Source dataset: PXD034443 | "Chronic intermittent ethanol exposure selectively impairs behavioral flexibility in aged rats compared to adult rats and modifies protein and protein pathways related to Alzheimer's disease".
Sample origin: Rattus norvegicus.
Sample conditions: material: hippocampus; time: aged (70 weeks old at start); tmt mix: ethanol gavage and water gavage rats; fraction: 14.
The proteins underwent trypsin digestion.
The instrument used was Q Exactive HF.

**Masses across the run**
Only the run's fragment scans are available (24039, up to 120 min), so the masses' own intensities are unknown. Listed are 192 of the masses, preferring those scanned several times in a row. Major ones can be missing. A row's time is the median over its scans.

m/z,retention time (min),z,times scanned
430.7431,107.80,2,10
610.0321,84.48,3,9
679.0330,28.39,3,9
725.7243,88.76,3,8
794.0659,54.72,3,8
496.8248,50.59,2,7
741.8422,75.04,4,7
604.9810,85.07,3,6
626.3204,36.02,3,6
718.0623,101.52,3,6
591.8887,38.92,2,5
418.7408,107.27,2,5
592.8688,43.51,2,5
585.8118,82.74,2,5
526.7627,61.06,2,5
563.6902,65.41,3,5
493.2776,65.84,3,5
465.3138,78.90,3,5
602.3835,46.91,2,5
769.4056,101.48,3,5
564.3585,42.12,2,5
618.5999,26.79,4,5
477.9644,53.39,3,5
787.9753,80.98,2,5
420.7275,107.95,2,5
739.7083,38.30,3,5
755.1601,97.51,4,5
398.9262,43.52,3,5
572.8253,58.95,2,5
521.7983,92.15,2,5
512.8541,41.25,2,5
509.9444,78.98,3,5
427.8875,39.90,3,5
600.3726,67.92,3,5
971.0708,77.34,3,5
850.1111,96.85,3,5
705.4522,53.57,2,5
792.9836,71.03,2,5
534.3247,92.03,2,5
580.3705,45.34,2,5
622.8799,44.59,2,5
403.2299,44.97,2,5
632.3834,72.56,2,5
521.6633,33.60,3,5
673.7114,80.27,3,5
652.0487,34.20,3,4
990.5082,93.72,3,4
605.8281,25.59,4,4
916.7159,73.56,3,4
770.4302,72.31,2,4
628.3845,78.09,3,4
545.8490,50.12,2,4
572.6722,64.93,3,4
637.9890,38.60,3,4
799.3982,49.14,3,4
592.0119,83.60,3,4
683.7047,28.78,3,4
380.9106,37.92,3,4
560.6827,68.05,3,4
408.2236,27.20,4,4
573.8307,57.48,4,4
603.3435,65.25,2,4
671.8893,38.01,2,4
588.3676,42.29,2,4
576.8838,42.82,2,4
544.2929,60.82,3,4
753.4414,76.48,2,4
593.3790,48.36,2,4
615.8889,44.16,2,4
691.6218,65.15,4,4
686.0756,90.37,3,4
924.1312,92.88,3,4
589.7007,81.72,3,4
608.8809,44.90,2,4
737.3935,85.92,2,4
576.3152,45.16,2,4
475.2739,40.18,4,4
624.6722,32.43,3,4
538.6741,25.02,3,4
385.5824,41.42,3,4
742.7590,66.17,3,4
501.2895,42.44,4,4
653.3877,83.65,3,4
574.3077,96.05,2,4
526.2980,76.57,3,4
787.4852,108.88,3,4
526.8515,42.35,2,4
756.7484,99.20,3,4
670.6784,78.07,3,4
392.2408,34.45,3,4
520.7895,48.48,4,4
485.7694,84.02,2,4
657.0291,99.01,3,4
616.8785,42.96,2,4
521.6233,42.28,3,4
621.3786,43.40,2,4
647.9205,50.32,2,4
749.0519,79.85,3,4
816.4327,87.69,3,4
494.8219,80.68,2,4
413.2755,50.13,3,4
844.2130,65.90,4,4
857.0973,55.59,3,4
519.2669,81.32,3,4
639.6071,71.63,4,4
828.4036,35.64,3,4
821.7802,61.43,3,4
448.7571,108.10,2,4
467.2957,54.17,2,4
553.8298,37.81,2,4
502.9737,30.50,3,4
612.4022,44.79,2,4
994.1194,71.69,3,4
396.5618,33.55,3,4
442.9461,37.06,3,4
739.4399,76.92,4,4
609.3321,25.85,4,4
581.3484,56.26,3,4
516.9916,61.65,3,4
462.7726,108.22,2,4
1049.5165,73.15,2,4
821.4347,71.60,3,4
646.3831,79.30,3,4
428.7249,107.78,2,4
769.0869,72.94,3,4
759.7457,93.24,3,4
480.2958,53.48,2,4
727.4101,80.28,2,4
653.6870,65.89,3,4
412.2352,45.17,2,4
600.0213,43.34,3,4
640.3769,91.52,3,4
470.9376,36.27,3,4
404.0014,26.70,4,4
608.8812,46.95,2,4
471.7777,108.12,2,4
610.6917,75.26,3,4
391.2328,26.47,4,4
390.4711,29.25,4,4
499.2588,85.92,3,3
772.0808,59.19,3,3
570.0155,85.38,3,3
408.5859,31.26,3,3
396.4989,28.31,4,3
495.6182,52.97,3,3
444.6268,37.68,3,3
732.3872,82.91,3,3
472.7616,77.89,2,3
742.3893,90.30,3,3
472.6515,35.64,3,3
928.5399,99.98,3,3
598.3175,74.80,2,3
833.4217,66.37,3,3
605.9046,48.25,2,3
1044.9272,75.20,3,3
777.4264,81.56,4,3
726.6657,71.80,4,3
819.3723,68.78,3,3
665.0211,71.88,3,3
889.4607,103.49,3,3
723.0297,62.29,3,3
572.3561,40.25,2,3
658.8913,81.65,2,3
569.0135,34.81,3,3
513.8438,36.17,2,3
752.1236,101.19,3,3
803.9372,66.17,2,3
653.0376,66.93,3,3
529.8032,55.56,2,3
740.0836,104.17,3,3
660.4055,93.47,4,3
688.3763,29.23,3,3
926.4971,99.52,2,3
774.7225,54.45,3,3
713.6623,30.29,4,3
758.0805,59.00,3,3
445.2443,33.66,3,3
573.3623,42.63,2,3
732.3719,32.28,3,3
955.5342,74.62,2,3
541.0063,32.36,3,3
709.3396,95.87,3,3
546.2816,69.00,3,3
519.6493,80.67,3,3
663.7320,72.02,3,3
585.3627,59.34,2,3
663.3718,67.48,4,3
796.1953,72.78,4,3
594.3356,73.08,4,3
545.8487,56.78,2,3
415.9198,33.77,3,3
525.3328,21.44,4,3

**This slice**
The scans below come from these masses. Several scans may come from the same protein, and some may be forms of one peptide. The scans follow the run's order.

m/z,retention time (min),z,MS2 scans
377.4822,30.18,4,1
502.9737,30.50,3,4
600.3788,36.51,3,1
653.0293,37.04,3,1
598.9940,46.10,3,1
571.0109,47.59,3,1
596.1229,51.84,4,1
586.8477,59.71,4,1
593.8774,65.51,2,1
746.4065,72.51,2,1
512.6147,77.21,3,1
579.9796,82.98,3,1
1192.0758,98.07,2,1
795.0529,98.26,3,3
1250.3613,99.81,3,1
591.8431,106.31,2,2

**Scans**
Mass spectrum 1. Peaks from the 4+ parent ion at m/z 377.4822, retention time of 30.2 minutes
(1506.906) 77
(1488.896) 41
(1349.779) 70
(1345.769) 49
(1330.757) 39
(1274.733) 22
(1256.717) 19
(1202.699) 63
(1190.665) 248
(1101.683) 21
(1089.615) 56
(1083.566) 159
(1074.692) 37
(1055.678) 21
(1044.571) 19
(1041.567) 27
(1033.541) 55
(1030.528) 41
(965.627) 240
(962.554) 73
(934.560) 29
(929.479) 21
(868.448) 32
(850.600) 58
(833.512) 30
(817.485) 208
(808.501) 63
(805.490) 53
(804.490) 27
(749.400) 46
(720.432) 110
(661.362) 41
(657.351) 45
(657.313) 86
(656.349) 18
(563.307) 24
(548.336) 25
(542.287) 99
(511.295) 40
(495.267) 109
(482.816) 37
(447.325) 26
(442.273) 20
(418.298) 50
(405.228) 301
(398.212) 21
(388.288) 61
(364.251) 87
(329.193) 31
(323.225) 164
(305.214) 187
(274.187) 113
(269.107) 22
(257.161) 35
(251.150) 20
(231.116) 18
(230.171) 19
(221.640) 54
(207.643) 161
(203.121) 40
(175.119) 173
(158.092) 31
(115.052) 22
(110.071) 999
Matched peaks:
175.119 → y1 +R
274.187 → y2 +V
405.228 → y3 +M
542.287 → y4 +H
657.313 → y5 +D
1089.615 → y6 +K(+304.21)
418.298 → b1 +(+304.21)-L
850.600 → b2 +K(+304.21)
965.627 → b3 +D
158.092 → y1-17
257.161 → y2-17
1506.906 → prec
203.121 → internal MV-28
231.116 → internal MV
269.107 → internal HM
548.336 → internal K(+304.21)D
110.071 → Imm-H
305.214 → cleaved tag
Proposed peptide: (+304.21)-LK(+304.21)DHMVR
Posterior probability: 0.99
Protein: Protein unc-13 homolog A (Unc13a, Q62768) (or a close relative)

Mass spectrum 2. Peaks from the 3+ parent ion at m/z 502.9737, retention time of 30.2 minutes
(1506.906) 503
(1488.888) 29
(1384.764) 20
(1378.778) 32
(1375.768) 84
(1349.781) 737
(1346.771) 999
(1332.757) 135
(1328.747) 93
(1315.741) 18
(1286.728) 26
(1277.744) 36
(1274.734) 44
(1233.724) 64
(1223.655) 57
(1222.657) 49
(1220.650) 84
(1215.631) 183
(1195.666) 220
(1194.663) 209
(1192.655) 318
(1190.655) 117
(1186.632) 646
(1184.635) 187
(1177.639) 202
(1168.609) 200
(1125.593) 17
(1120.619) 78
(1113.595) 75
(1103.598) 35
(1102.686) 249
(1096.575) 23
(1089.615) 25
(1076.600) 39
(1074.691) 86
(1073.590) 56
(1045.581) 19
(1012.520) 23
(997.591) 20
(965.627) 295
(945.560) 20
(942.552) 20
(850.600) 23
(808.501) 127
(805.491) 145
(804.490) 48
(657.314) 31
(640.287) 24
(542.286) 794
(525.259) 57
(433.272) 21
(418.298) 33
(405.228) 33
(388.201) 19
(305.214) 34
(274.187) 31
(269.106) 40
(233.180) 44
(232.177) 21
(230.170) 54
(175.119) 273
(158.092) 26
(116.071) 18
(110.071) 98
The same neutral mass as scan 1, in a different charge state and at about the same time. Shared peaks include scan 1's b2, b3, y1, y2, y3, y4, y5 and y6.
Matched peaks:
175.119 → y1 +R
274.187 → y2 +V
405.228 → y3 +M
542.286 → y4 +H
657.314 → y5 +D
1089.615 → y6 +K(+304.21)
418.298 → b1 +(+304.21)-L
850.600 → b2 +K(+304.21)
965.627 → b3 +D
1102.686 → b4 +H
1233.724 → b5 +M
158.092 → y1-17
388.201 → y3-17
525.259 → y4-17
640.287 → y5-17
1074.691 → a4
1506.906 → prec
110.071 → Imm-H
305.214 → cleaved tag
Proposed peptide: (+304.21)-LK(+304.21)DHMVR
Posterior probability: 0.99
Protein: Protein unc-13 homolog A (Unc13a, Q62768) (or a close relative)

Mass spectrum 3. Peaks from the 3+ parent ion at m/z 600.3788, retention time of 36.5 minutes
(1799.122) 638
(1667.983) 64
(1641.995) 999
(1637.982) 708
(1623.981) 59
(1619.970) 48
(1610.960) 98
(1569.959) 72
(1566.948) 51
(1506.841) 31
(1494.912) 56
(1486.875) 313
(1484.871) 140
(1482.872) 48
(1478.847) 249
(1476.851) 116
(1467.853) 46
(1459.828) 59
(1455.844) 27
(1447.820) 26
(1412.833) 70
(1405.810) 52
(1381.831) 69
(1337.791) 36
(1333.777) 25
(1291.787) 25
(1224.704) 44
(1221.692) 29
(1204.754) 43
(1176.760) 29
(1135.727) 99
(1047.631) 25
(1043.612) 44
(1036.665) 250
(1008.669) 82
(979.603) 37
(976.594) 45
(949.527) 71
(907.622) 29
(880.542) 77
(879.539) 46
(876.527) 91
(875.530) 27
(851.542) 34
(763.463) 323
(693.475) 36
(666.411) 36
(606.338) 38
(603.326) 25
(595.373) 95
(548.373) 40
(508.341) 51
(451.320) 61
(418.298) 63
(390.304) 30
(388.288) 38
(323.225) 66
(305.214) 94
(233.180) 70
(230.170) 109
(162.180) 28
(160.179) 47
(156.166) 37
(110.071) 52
Matched peaks:
451.320 → y1 +K(+304.21)
508.341 → y2 +G
595.373 → y3 +S
666.411 → y4 +A
763.463 → y5 +P
949.527 → y7 +GE
1381.831 → y8 +K(+304.21)
418.298 → b1 +(+304.21)-L
907.622 → b3 +K(+304.21)G
1036.665 → b4 +E
1204.754 → b6 +PA
1291.787 → b7 +S
390.304 → a1
1008.669 → a4
1176.760 → a6
1799.122 → prec
305.214 → cleaved tag
Proposed peptide: (+304.21)-LK(+304.21)GEPASGK(+304.21)
Posterior probability: 0.99
Protein: Vesicle-fusing ATPase (Nsf, Q9QUL6)

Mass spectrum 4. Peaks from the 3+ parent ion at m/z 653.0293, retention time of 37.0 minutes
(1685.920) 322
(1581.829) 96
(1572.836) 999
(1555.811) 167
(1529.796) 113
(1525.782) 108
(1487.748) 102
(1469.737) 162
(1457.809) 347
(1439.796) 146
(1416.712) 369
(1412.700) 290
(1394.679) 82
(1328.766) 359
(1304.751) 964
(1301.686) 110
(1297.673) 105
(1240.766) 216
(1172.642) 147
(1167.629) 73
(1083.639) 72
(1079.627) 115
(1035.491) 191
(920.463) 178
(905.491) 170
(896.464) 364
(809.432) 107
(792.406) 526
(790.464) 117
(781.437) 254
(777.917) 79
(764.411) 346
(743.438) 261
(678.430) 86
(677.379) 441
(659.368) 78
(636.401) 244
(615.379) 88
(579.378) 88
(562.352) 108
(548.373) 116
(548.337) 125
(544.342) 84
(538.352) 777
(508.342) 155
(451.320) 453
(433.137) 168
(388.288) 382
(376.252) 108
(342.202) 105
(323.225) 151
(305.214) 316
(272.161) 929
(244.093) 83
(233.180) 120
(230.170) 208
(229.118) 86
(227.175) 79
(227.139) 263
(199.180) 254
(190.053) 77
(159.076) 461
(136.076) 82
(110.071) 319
Matched peaks:
451.320 → y1 +K(+304.21)
538.352 → y2 +S
781.437 → y4 +QD
896.464 → y5 +D
1328.766 → y6 +K(+304.21)
1457.809 → y7 +E
1572.836 → y8 +D
1685.920 → y9 +I
159.076 → b2 +SA
272.161 → b3 +L
764.411 → y4-17
1439.796 → y7-18
1555.811 → y8-17
777.917 → y8-18^2
342.202 → internal LID
659.368 → internal DEK(+304.21)-18
677.379 → internal DEK(+304.21)
790.464 → internal IDEK(+304.21)
792.406 → internal DEK(+304.21)D
305.214 → cleaved tag
Proposed peptide: SALIDEK(+304.21)DQDSK(+304.21)
Posterior probability: 0.99
Protein: Glutaredoxin-related protein 5, mitochondrial (Glrx5, D4ADD7)

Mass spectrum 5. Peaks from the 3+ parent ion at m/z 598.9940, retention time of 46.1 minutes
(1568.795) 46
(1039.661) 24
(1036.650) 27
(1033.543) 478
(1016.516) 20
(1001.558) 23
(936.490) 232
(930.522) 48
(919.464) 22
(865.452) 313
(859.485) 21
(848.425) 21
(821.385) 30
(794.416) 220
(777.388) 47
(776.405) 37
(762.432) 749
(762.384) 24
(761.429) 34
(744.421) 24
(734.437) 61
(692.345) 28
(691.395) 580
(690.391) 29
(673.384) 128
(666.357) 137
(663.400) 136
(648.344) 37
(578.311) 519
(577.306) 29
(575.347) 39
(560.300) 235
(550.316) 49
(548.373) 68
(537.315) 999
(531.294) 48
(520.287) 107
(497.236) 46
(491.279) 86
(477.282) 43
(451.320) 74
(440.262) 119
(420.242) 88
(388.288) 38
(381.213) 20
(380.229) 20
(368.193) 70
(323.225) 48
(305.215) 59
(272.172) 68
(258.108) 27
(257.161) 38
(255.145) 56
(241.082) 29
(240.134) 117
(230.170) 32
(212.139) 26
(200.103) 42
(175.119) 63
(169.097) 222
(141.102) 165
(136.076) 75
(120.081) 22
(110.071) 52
Matched peaks:
175.119 → y1 +R
272.172 → y2 +P
440.262 → y4 +PA
537.315 → y5 +P
666.357 → y6 +E
794.416 → y7 +Q
865.452 → y8 +A
936.490 → y9 +A
1033.543 → y10 +P
420.242 → b1 +(+304.21)-D
491.279 → b2 +A
578.311 → b3 +S
691.395 → b4 +L
762.432 → b5 +A
859.485 → b6 +P
930.522 → b7 +A
1001.558 → b8 +A
255.145 → y2-17
520.287 → y5-17
648.344 → y6-18
776.405 → y7-18
777.388 → y7-17
848.425 → y8-17
919.464 → y9-17
1016.516 → y10-17
560.300 → b3-18
673.384 → b4-18
744.421 → b5-18
550.316 → a3
663.400 → a4
734.437 → a5
141.102 → internal AP-28
169.097 → internal AP
200.103 → internal AQ
240.134 → internal APA
258.108 → internal QE
368.193 → internal PAAQ
497.236 → internal PAAQE
305.215 → cleaved tag
Proposed peptide: (+304.21)-DASLAPAAQEPPAPR
Posterior probability: 0.99
Protein: Capping protein inhibiting regulator of actin dynamics (Cracd, A0ABK0LCY4)

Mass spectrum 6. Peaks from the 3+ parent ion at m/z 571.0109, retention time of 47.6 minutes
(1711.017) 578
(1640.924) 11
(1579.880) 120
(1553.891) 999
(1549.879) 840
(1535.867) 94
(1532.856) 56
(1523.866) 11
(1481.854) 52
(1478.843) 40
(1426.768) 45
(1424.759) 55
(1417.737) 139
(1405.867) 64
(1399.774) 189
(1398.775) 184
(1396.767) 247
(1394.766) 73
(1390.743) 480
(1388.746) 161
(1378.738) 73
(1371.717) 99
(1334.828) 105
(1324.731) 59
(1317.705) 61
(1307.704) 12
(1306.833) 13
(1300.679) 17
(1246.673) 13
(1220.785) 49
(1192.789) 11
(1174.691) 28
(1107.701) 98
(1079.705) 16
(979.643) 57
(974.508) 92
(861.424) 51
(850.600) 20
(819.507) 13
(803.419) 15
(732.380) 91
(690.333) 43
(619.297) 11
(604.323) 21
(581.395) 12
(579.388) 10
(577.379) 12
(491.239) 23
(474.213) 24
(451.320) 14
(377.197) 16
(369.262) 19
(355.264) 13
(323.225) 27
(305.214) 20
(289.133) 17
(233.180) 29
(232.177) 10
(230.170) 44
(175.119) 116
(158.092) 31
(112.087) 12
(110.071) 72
Matched peaks:
175.119 → y1 +R
377.197 → y3 +AM
491.239 → y4 +N
604.323 → y5 +L
732.380 → y6 +Q
861.424 → y7 +E
974.508 → y8 +L
369.262 → b1^2 +(+304.21)-K(+304.21)
850.600 → b2 +L
979.643 → b3 +E
1107.701 → b4 +Q
1220.785 → b5 +L
1334.828 → b6 +N
1405.867 → b7 +A
158.092 → y1-17
289.133 → y2-17
474.213 → y4-17
1079.705 → a4
1192.789 → a5
1306.833 → a6
1711.017 → prec
112.087 → Imm-R-17
305.214 → cleaved tag
Proposed peptide: (+304.21)-K(+304.21)LEQLNAMR
Posterior probability: 0.90
Protein: Protein unc-13 homolog A (Unc13a, Q62768)

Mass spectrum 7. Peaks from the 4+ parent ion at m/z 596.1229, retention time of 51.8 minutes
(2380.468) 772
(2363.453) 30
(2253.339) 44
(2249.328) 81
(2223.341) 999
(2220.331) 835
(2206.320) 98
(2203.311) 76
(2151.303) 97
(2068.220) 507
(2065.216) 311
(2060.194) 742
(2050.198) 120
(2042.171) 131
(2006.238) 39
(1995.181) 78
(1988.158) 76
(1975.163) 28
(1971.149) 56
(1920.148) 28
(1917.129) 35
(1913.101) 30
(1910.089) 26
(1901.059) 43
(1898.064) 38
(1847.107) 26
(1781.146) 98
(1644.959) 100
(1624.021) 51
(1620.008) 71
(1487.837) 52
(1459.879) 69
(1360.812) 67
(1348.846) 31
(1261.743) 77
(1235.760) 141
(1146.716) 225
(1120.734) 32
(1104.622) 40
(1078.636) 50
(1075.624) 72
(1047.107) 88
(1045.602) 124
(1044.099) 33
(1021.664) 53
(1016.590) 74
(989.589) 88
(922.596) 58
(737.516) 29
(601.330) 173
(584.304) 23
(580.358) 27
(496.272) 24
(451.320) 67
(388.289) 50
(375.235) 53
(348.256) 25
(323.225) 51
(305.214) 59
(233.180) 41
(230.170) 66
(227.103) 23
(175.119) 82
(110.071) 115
Matched peaks:
175.119 → y1 +R
375.235 → y3 +LS
601.330 → y5 +PE
1146.716 → y7 +LK(+304.21)
1261.743 → y8 +D
1360.812 → y9 +V
1459.879 → y10 +V
1644.959 → y12 +GQ
737.516 → b1 +(+304.21)-K(+304.21)
922.596 → b3 +GQ
1021.664 → b4 +V
1120.734 → b5 +V
1235.760 → b6 +D
1348.846 → b7 +L
1781.146 → b8 +K(+304.21)
584.304 → y5-17
305.214 → cleaved tag
Proposed peptide: (+304.21)-K(+304.21)GQVVDLK(+304.21)PELSR
Posterior probability: 0.99
Protein: A-kinase anchor protein 6 (Akap6, Q9WVC7)

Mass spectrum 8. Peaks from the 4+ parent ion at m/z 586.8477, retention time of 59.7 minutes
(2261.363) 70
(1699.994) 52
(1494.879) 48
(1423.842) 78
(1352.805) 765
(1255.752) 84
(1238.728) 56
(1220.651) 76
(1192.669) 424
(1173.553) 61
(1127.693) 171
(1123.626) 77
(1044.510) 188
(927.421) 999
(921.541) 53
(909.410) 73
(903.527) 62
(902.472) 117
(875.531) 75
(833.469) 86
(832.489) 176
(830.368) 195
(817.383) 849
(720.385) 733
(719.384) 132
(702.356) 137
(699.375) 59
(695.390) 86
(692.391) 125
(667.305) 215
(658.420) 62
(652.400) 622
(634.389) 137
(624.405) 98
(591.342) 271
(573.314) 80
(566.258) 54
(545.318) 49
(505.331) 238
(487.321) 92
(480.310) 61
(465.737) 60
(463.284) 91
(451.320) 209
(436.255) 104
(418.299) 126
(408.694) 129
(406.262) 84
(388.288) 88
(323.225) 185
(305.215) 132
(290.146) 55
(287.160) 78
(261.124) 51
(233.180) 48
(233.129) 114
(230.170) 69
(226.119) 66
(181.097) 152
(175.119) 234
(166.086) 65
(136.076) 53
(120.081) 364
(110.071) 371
Matched peaks:
451.320 → y1 +K(+304.21)
695.390 → y3 +ED
1127.693 → y4 +K(+304.21)
1255.752 → y5 +Q
1352.805 → y6 +P
1423.842 → y7 +A
1494.879 → y8 +A
418.299 → b1 +(+304.21)-I
505.331 → b2 +S
652.400 → b3 +F
921.541 → b6 +PTA
1238.728 → y5-17
487.321 → b2-18
634.389 → b3-18
832.489 → b5-18
903.527 → b6-18
624.405 → a3
658.420 → internal PQK(+304.21)
120.081 → Imm-F
305.215 → cleaved tag
Proposed peptide: (+304.21)-ISFPTAAPQK(+304.21)EDK(+304.21)
Posterior probability: 0.99
Protein: Protein unc-13 homolog A (Unc13a, Q62768)

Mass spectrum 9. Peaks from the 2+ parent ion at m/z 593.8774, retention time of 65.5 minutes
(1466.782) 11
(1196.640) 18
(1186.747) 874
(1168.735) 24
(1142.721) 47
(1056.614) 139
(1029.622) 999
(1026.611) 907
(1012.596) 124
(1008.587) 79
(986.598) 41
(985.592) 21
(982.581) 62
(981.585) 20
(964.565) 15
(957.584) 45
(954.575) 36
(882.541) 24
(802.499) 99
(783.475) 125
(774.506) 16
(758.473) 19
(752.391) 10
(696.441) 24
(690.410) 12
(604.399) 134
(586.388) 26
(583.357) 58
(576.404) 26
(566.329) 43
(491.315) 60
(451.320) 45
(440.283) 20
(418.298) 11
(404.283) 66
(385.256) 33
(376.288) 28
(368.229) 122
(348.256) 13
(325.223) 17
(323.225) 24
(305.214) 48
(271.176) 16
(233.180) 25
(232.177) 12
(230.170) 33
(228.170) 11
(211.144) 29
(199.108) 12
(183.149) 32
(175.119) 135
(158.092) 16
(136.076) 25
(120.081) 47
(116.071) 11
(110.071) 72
Matched peaks:
175.119 → y1 +R
385.256 → y3 +PL
583.357 → y5 +PT
696.441 → y6 +L
783.475 → y7 +S
404.283 → b1 +(+304.21)-V
491.315 → b2 +S
604.399 → b3 +L
802.499 → b5 +PT
158.092 → y1-17
271.176 → y2-17
368.229 → y3-17
566.329 → y5-17
586.388 → b3-18
376.288 → a1
576.404 → a3
774.506 → a5
1186.747 → prec
305.214 → cleaved tag
Proposed peptide: (+304.21)-VSLPTPLR
Posterior probability: 0.99
Protein: 8-oxo-dGDP phosphatase NUDT18 (Nudt18, Q641Y7)

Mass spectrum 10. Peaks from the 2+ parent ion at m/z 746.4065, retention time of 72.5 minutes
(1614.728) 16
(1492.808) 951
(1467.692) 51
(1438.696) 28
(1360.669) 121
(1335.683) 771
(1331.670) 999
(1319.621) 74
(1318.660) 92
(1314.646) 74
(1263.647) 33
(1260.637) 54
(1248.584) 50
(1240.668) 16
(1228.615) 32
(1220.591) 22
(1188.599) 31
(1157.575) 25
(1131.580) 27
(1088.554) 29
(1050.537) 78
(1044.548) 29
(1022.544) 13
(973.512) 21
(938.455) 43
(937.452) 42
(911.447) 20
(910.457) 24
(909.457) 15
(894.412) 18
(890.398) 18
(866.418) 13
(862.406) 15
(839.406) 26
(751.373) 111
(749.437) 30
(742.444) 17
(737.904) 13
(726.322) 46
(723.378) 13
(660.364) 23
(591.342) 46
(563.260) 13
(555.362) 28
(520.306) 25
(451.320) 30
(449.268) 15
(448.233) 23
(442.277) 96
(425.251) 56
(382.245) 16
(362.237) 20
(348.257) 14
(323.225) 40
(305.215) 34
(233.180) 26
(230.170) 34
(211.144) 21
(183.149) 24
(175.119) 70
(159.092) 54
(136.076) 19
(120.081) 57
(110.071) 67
Matched peaks:
175.119 → y1 +R
442.277 → y4 +PLG
555.362 → y5 +L
362.237 → b1 +(+304.21)-G
449.268 → b2 +S
520.306 → b3 +A
591.342 → b4 +A
751.373 → b5 +C(+57.02)
937.452 → b6 +W
1050.537 → b7 +L
425.251 → y4-17
723.378 → a5
909.457 → a6
1022.544 → a7
159.092 → Imm-W
305.215 → cleaved tag
938.455 → b6+i
Proposed peptide: (+304.21)-GSAAC(+57.02)WLPLGR
Posterior probability: 0.90
Protein: Protein unc-13 homolog A (Unc13a, Q62768)

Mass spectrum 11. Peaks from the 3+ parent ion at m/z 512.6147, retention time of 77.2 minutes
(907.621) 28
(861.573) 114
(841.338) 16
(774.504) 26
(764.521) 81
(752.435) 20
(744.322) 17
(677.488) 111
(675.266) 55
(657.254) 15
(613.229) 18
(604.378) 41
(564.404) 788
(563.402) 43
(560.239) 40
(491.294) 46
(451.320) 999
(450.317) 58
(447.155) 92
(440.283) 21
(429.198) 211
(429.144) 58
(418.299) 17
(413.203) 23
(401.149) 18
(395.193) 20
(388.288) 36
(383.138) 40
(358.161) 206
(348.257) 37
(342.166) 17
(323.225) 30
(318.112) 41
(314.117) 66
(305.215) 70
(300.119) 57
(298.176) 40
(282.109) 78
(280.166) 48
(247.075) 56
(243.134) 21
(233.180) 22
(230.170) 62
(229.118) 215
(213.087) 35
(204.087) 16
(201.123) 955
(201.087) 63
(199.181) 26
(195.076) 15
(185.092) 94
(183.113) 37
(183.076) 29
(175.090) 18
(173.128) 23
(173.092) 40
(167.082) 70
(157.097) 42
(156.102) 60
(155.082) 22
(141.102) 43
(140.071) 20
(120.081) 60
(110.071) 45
Matched peaks:
451.320 → y1 +K(+304.21)
564.404 → y2 +L
677.488 → y3 +I
764.521 → y4 +S
861.573 → y5 +P
229.118 → b2 +DI
358.161 → b3 +E
429.198 → b4 +A
560.239 → b5 +M
675.266 → b6 +D
657.254 → b6-18
841.338 → b8-18
201.123 → a2
157.097 → internal PS-28
167.082 → internal PS-18
173.092 → internal EA-28
183.076 → internal EA-18
185.092 → internal PS
201.087 → internal EA
213.087 → internal DP
243.134 → internal IE
247.075 → internal MD
280.166 → internal PSI-18
282.109 → internal DPS-18
298.176 → internal PSI
300.119 → internal DPS
318.112 → internal AMD
413.203 → internal DPSI
447.155 → internal EAMD
305.215 → cleaved tag
Proposed peptide: DIEAMDPSILK(+304.21)
Posterior probability: 0.99
Protein: Vesicle-fusing ATPase (Nsf, Q9QUL6)

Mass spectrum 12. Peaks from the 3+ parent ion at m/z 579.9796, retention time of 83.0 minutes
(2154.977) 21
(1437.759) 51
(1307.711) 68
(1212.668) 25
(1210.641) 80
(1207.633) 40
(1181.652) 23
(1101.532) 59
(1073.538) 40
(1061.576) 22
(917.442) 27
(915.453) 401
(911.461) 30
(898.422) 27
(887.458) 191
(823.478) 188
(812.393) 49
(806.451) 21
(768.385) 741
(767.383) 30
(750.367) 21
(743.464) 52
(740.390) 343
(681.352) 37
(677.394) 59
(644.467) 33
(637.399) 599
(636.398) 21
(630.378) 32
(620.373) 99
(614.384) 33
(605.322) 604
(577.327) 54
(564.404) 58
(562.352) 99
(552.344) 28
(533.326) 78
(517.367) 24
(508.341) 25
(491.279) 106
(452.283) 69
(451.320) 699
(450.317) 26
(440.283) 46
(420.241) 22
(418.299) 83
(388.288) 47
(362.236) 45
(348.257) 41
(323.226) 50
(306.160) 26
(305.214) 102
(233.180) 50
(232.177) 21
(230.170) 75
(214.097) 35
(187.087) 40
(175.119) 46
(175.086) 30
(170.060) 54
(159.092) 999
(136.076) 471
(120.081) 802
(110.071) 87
Matched peaks:
451.320 → y1 +K(+304.21)
637.399 → y2 +W
823.478 → y3 +W
362.236 → b1 +(+304.21)-G
491.279 → b2 +E
605.322 → b3 +N
768.385 → b4 +Y
915.453 → b5 +F
1101.532 → b6 +W
620.373 → y2-17
806.451 → y3-17
750.367 → b4-18
898.422 → b5-17
577.327 → a3
740.390 → a4
887.458 → a5
1073.538 → a6
120.081 → Imm-F
136.076 → Imm-Y
159.092 → Imm-W
305.214 → cleaved tag
Proposed peptide: (+304.21)-GENYFWWK(+304.21)
Posterior probability: 0.99
Protein: 8-oxo-dGDP phosphatase NUDT18 (Nudt18, Q641Y7)

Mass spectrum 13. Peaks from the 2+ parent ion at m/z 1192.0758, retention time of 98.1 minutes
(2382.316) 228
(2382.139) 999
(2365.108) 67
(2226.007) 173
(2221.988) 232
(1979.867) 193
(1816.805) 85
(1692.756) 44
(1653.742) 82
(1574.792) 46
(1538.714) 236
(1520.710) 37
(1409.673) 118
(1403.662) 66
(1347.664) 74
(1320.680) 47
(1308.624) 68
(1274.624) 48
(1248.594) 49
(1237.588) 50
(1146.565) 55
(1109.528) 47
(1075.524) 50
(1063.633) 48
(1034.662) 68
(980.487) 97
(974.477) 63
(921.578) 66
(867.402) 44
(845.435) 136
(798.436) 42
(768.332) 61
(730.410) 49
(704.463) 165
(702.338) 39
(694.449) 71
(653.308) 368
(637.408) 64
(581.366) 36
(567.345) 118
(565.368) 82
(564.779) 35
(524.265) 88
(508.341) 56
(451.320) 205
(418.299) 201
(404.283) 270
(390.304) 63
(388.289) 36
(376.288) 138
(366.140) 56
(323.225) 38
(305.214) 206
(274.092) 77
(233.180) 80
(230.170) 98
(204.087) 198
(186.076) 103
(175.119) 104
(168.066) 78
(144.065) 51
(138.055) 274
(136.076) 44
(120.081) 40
Matched peaks:
175.119 → y1 +R
524.265 → y4 +FAM
653.308 → y5 +E
768.332 → y6 +D
867.402 → y7 +V
980.487 → y8 +I
1109.528 → y9 +E
1237.588 → y10 +Q
1308.624 → y11 +A
1409.673 → y12 +T
1538.714 → y13 +E
1653.742 → y14 +D
1816.805 → y15 +Y
1979.867 → y16 +Y
404.283 → b1 +(+304.21)-V
567.345 → b2 +Y
730.410 → b3 +Y
845.435 → b4 +D
974.477 → b5 +E
1075.524 → b6 +T
1146.565 → b7 +A
1274.624 → b8 +Q
1403.662 → b9 +E
1520.710 → y13-18
376.288 → a1
120.081 → Imm-F
136.076 → Imm-Y
305.214 → cleaved tag
Proposed peptide: (+304.21)-VYYDETAQEIVDEFAMR
Posterior probability: 0.99
Protein: Protein unc-13 homolog A (Unc13a, Q62768)

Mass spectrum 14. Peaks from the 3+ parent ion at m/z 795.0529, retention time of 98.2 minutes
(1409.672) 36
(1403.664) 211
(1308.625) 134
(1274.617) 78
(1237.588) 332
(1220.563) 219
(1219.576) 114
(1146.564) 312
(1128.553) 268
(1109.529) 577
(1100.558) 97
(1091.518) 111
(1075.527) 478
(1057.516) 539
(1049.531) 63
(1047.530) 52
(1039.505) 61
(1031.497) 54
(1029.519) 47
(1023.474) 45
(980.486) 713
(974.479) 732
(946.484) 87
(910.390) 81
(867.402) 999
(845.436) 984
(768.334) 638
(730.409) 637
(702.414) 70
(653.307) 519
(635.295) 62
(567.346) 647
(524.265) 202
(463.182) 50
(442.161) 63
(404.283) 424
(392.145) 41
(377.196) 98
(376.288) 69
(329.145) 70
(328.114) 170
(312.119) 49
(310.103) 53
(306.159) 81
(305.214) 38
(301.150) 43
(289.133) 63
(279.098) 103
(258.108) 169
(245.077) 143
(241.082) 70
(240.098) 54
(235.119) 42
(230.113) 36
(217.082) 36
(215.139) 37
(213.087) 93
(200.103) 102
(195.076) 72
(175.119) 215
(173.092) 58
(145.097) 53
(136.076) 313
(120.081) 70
The same neutral mass as scan 13, at another charge and at about the same time. The peaks in common include that scan's y5, y6, y7, y8, y9, y10, y11 and y12.
Matched peaks:
175.119 → y1 +R
306.159 → y2 +M
377.196 → y3 +A
524.265 → y4 +F
653.307 → y5 +E
768.334 → y6 +D
867.402 → y7 +V
980.486 → y8 +I
1109.529 → y9 +E
1237.588 → y10 +Q
1308.625 → y11 +A
1409.672 → y12 +T
404.283 → b1 +(+304.21)-V
567.346 → b2 +Y
730.409 → b3 +Y
845.436 → b4 +D
974.479 → b5 +E
1075.527 → b6 +T
1146.564 → b7 +A
1274.617 → b8 +Q
1403.664 → b9 +E
289.133 → y2-17
635.295 → y5-18
1091.518 → y9-18
1219.576 → y10-18
1220.563 → y10-17
1057.516 → b6-18
1128.553 → b7-18
376.288 → a1
702.414 → a3
946.484 → a5
1047.530 → a6
145.097 → internal TA-28
173.092 → internal TA
200.103 → internal AQ
217.082 → internal DE-28
230.113 → internal QE-28
240.098 → internal QE-18
245.077 → internal DE
258.108 → internal QE
279.098 → internal YD
301.150 → internal TAQ
329.145 → internal AQE
392.145 → internal DEF
442.161 → internal YYD
463.182 → internal DEFA
120.081 → Imm-F
136.076 → Imm-Y
305.214 → cleaved tag
Proposed peptide: (+304.21)-VYYDETAQEIVDEFAMR
Posterior probability: 0.99
Protein: Protein unc-13 homolog A (Unc13a, Q62768)

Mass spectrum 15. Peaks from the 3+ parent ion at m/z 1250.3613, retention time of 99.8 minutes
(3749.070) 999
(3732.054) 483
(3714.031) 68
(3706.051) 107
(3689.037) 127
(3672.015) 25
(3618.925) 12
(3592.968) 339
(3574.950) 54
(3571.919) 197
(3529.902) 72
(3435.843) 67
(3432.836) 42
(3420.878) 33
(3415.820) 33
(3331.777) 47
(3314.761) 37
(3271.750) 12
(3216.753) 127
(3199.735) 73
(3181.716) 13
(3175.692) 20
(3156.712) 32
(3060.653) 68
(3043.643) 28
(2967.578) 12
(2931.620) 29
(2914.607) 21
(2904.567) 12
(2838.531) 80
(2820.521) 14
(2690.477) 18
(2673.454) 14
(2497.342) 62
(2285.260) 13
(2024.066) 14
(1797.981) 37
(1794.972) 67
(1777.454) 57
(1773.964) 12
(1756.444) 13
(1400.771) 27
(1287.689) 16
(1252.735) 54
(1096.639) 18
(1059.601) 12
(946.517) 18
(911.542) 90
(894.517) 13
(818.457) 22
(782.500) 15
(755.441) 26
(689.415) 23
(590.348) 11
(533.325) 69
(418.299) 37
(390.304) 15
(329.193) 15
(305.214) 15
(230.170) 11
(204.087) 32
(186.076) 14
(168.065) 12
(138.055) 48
Matched peaks:
329.193 → y3 +PGR
782.500 → y7
911.542 → y8 +E
1252.735 → y11 +LID
2024.066 → y18
2690.477 → y24
2931.620 → y26 +QL
3060.653 → y27 +E
3216.753 → y29 +GV
3331.777 → y30 +D
418.299 → b1 +(+304.21)-I
533.325 → b2 +D
590.348 → b3 +G
689.415 → b4 +V
818.457 → b5 +E
946.517 → b6 +Q
1059.601 → b7 +L
1287.689 → b9 +NN
1400.771 → b10 +I
2285.260 → b18
2497.342 → b20 +PD
2838.531 → b23 +LID
2967.578 → b24 +E
3420.878 → b28
3574.950 → b30 +PG
894.517 → y8-17
2673.454 → y24-17
2914.607 → y26-17
3043.643 → y27-17
3199.735 → y29-17
3314.761 → y30-17
2820.521 → b23-18
390.304 → a1
3749.070 → prec
305.214 → cleaved tag
Proposed peptide: (+304.21)-IDGVEQLNNILVIGMTNRPDLIDEALLRPGR
Posterior probability: 0.99
Protein: Vesicle-fusing ATPase (Nsf, Q9QUL6)

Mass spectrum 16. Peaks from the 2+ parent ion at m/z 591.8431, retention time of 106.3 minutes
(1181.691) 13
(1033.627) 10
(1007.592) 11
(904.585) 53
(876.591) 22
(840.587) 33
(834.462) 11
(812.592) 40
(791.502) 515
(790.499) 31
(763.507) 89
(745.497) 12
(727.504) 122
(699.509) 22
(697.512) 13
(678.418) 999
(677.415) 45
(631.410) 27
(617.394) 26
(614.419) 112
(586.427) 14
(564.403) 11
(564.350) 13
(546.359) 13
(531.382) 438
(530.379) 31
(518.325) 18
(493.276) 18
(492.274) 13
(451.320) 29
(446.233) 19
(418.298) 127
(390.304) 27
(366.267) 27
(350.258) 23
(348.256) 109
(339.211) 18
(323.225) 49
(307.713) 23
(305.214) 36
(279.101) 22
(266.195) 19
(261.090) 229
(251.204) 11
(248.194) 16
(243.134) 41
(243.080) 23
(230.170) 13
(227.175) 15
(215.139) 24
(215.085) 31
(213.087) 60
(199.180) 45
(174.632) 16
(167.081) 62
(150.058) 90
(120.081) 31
Matched peaks:
150.058 → y1 +M
279.101 → y2 +E
418.298 → b1 +(+304.21)-L
531.382 → b2 +L
678.418 → b3 +M(+15.99)
791.502 → b4 +L
904.585 → b5 +I
1033.627 → b6 +E
261.090 → y2-18
614.419 → b3-64
727.504 → b4-64
840.587 → b5-64
390.304 → a1
763.507 → a4
876.591 → a5
199.180 → internal LI-28
215.139 → internal IE-28
227.175 → internal LI
243.134 → internal IE
305.214 → cleaved tag
Proposed peptide: (+304.21)-LLM(+15.99)LIEM
Posterior probability: 0.99
Protein: Vesicle-fusing ATPase (Nsf, Q9QUL6)

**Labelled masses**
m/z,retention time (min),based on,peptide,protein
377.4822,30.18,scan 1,(+304.21)-LK(+304.21)DHMVR,Unc13a (or a close relative)
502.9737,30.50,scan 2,(+304.21)-LK(+304.21)DHMVR,Unc13a (or a close relative)
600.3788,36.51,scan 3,(+304.21)-LK(+304.21)GEPASGK(+304.21),Nsf
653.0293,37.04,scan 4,SALIDEK(+304.21)DQDSK(+304.21),Glrx5
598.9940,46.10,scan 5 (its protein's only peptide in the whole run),(+304.21)-DASLAPAAQEPPAPR,Cracd (rests on one peptide)
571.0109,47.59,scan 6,(+304.21)-K(+304.21)LEQLNAMR,Unc13a
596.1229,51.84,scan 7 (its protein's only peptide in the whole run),(+304.21)-K(+304.21)GQVVDLK(+304.21)PELSR,Akap6 (rests on one peptide)
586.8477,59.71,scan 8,(+304.21)-ISFPTAAPQK(+304.21)EDK(+304.21),Unc13a
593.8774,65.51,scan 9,(+304.21)-VSLPTPLR,Nudt18
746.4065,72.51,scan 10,(+304.21)-GSAAC(+57.02)WLPLGR,Unc13a
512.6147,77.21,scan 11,DIEAMDPSILK(+304.21),Nsf
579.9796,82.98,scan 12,(+304.21)-GENYFWWK(+304.21),Nudt18
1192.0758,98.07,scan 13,(+304.21)-VYYDETAQEIVDEFAMR,Unc13a
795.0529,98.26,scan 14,(+304.21)-VYYDETAQEIVDEFAMR,Unc13a
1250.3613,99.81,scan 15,(+304.21)-IDGVEQLNNILVIGMTNRPDLIDEALLRPGR,Nsf
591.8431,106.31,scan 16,(+304.21)-LLM(+15.99)LIEM,Nsf

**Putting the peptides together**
- Scans 1, 2, 6, 8, 10, 13 and 14: 5 peptides of Protein unc-13 homolog A (Unc13a, Q62768). These scans cover residues 144-152, 388-400, 865-881, 1455-1461 and 1679-1689 of its 1735 residues. 1 of the peptides could also come from a close relative.
- Scans 3, 11, 15 and 16: 4 peptides of Vesicle-fusing ATPase (Nsf, Q9QUL6). These scans cover residues 151-168, 358-388 and 710-716 of its 744 residues.
- Scans 9 and 12: 2 peptides of 8-oxo-dGDP phosphatase NUDT18 (Nudt18, Q641Y7). These scans cover residues 148-155 and 292-299 of its 323 residues.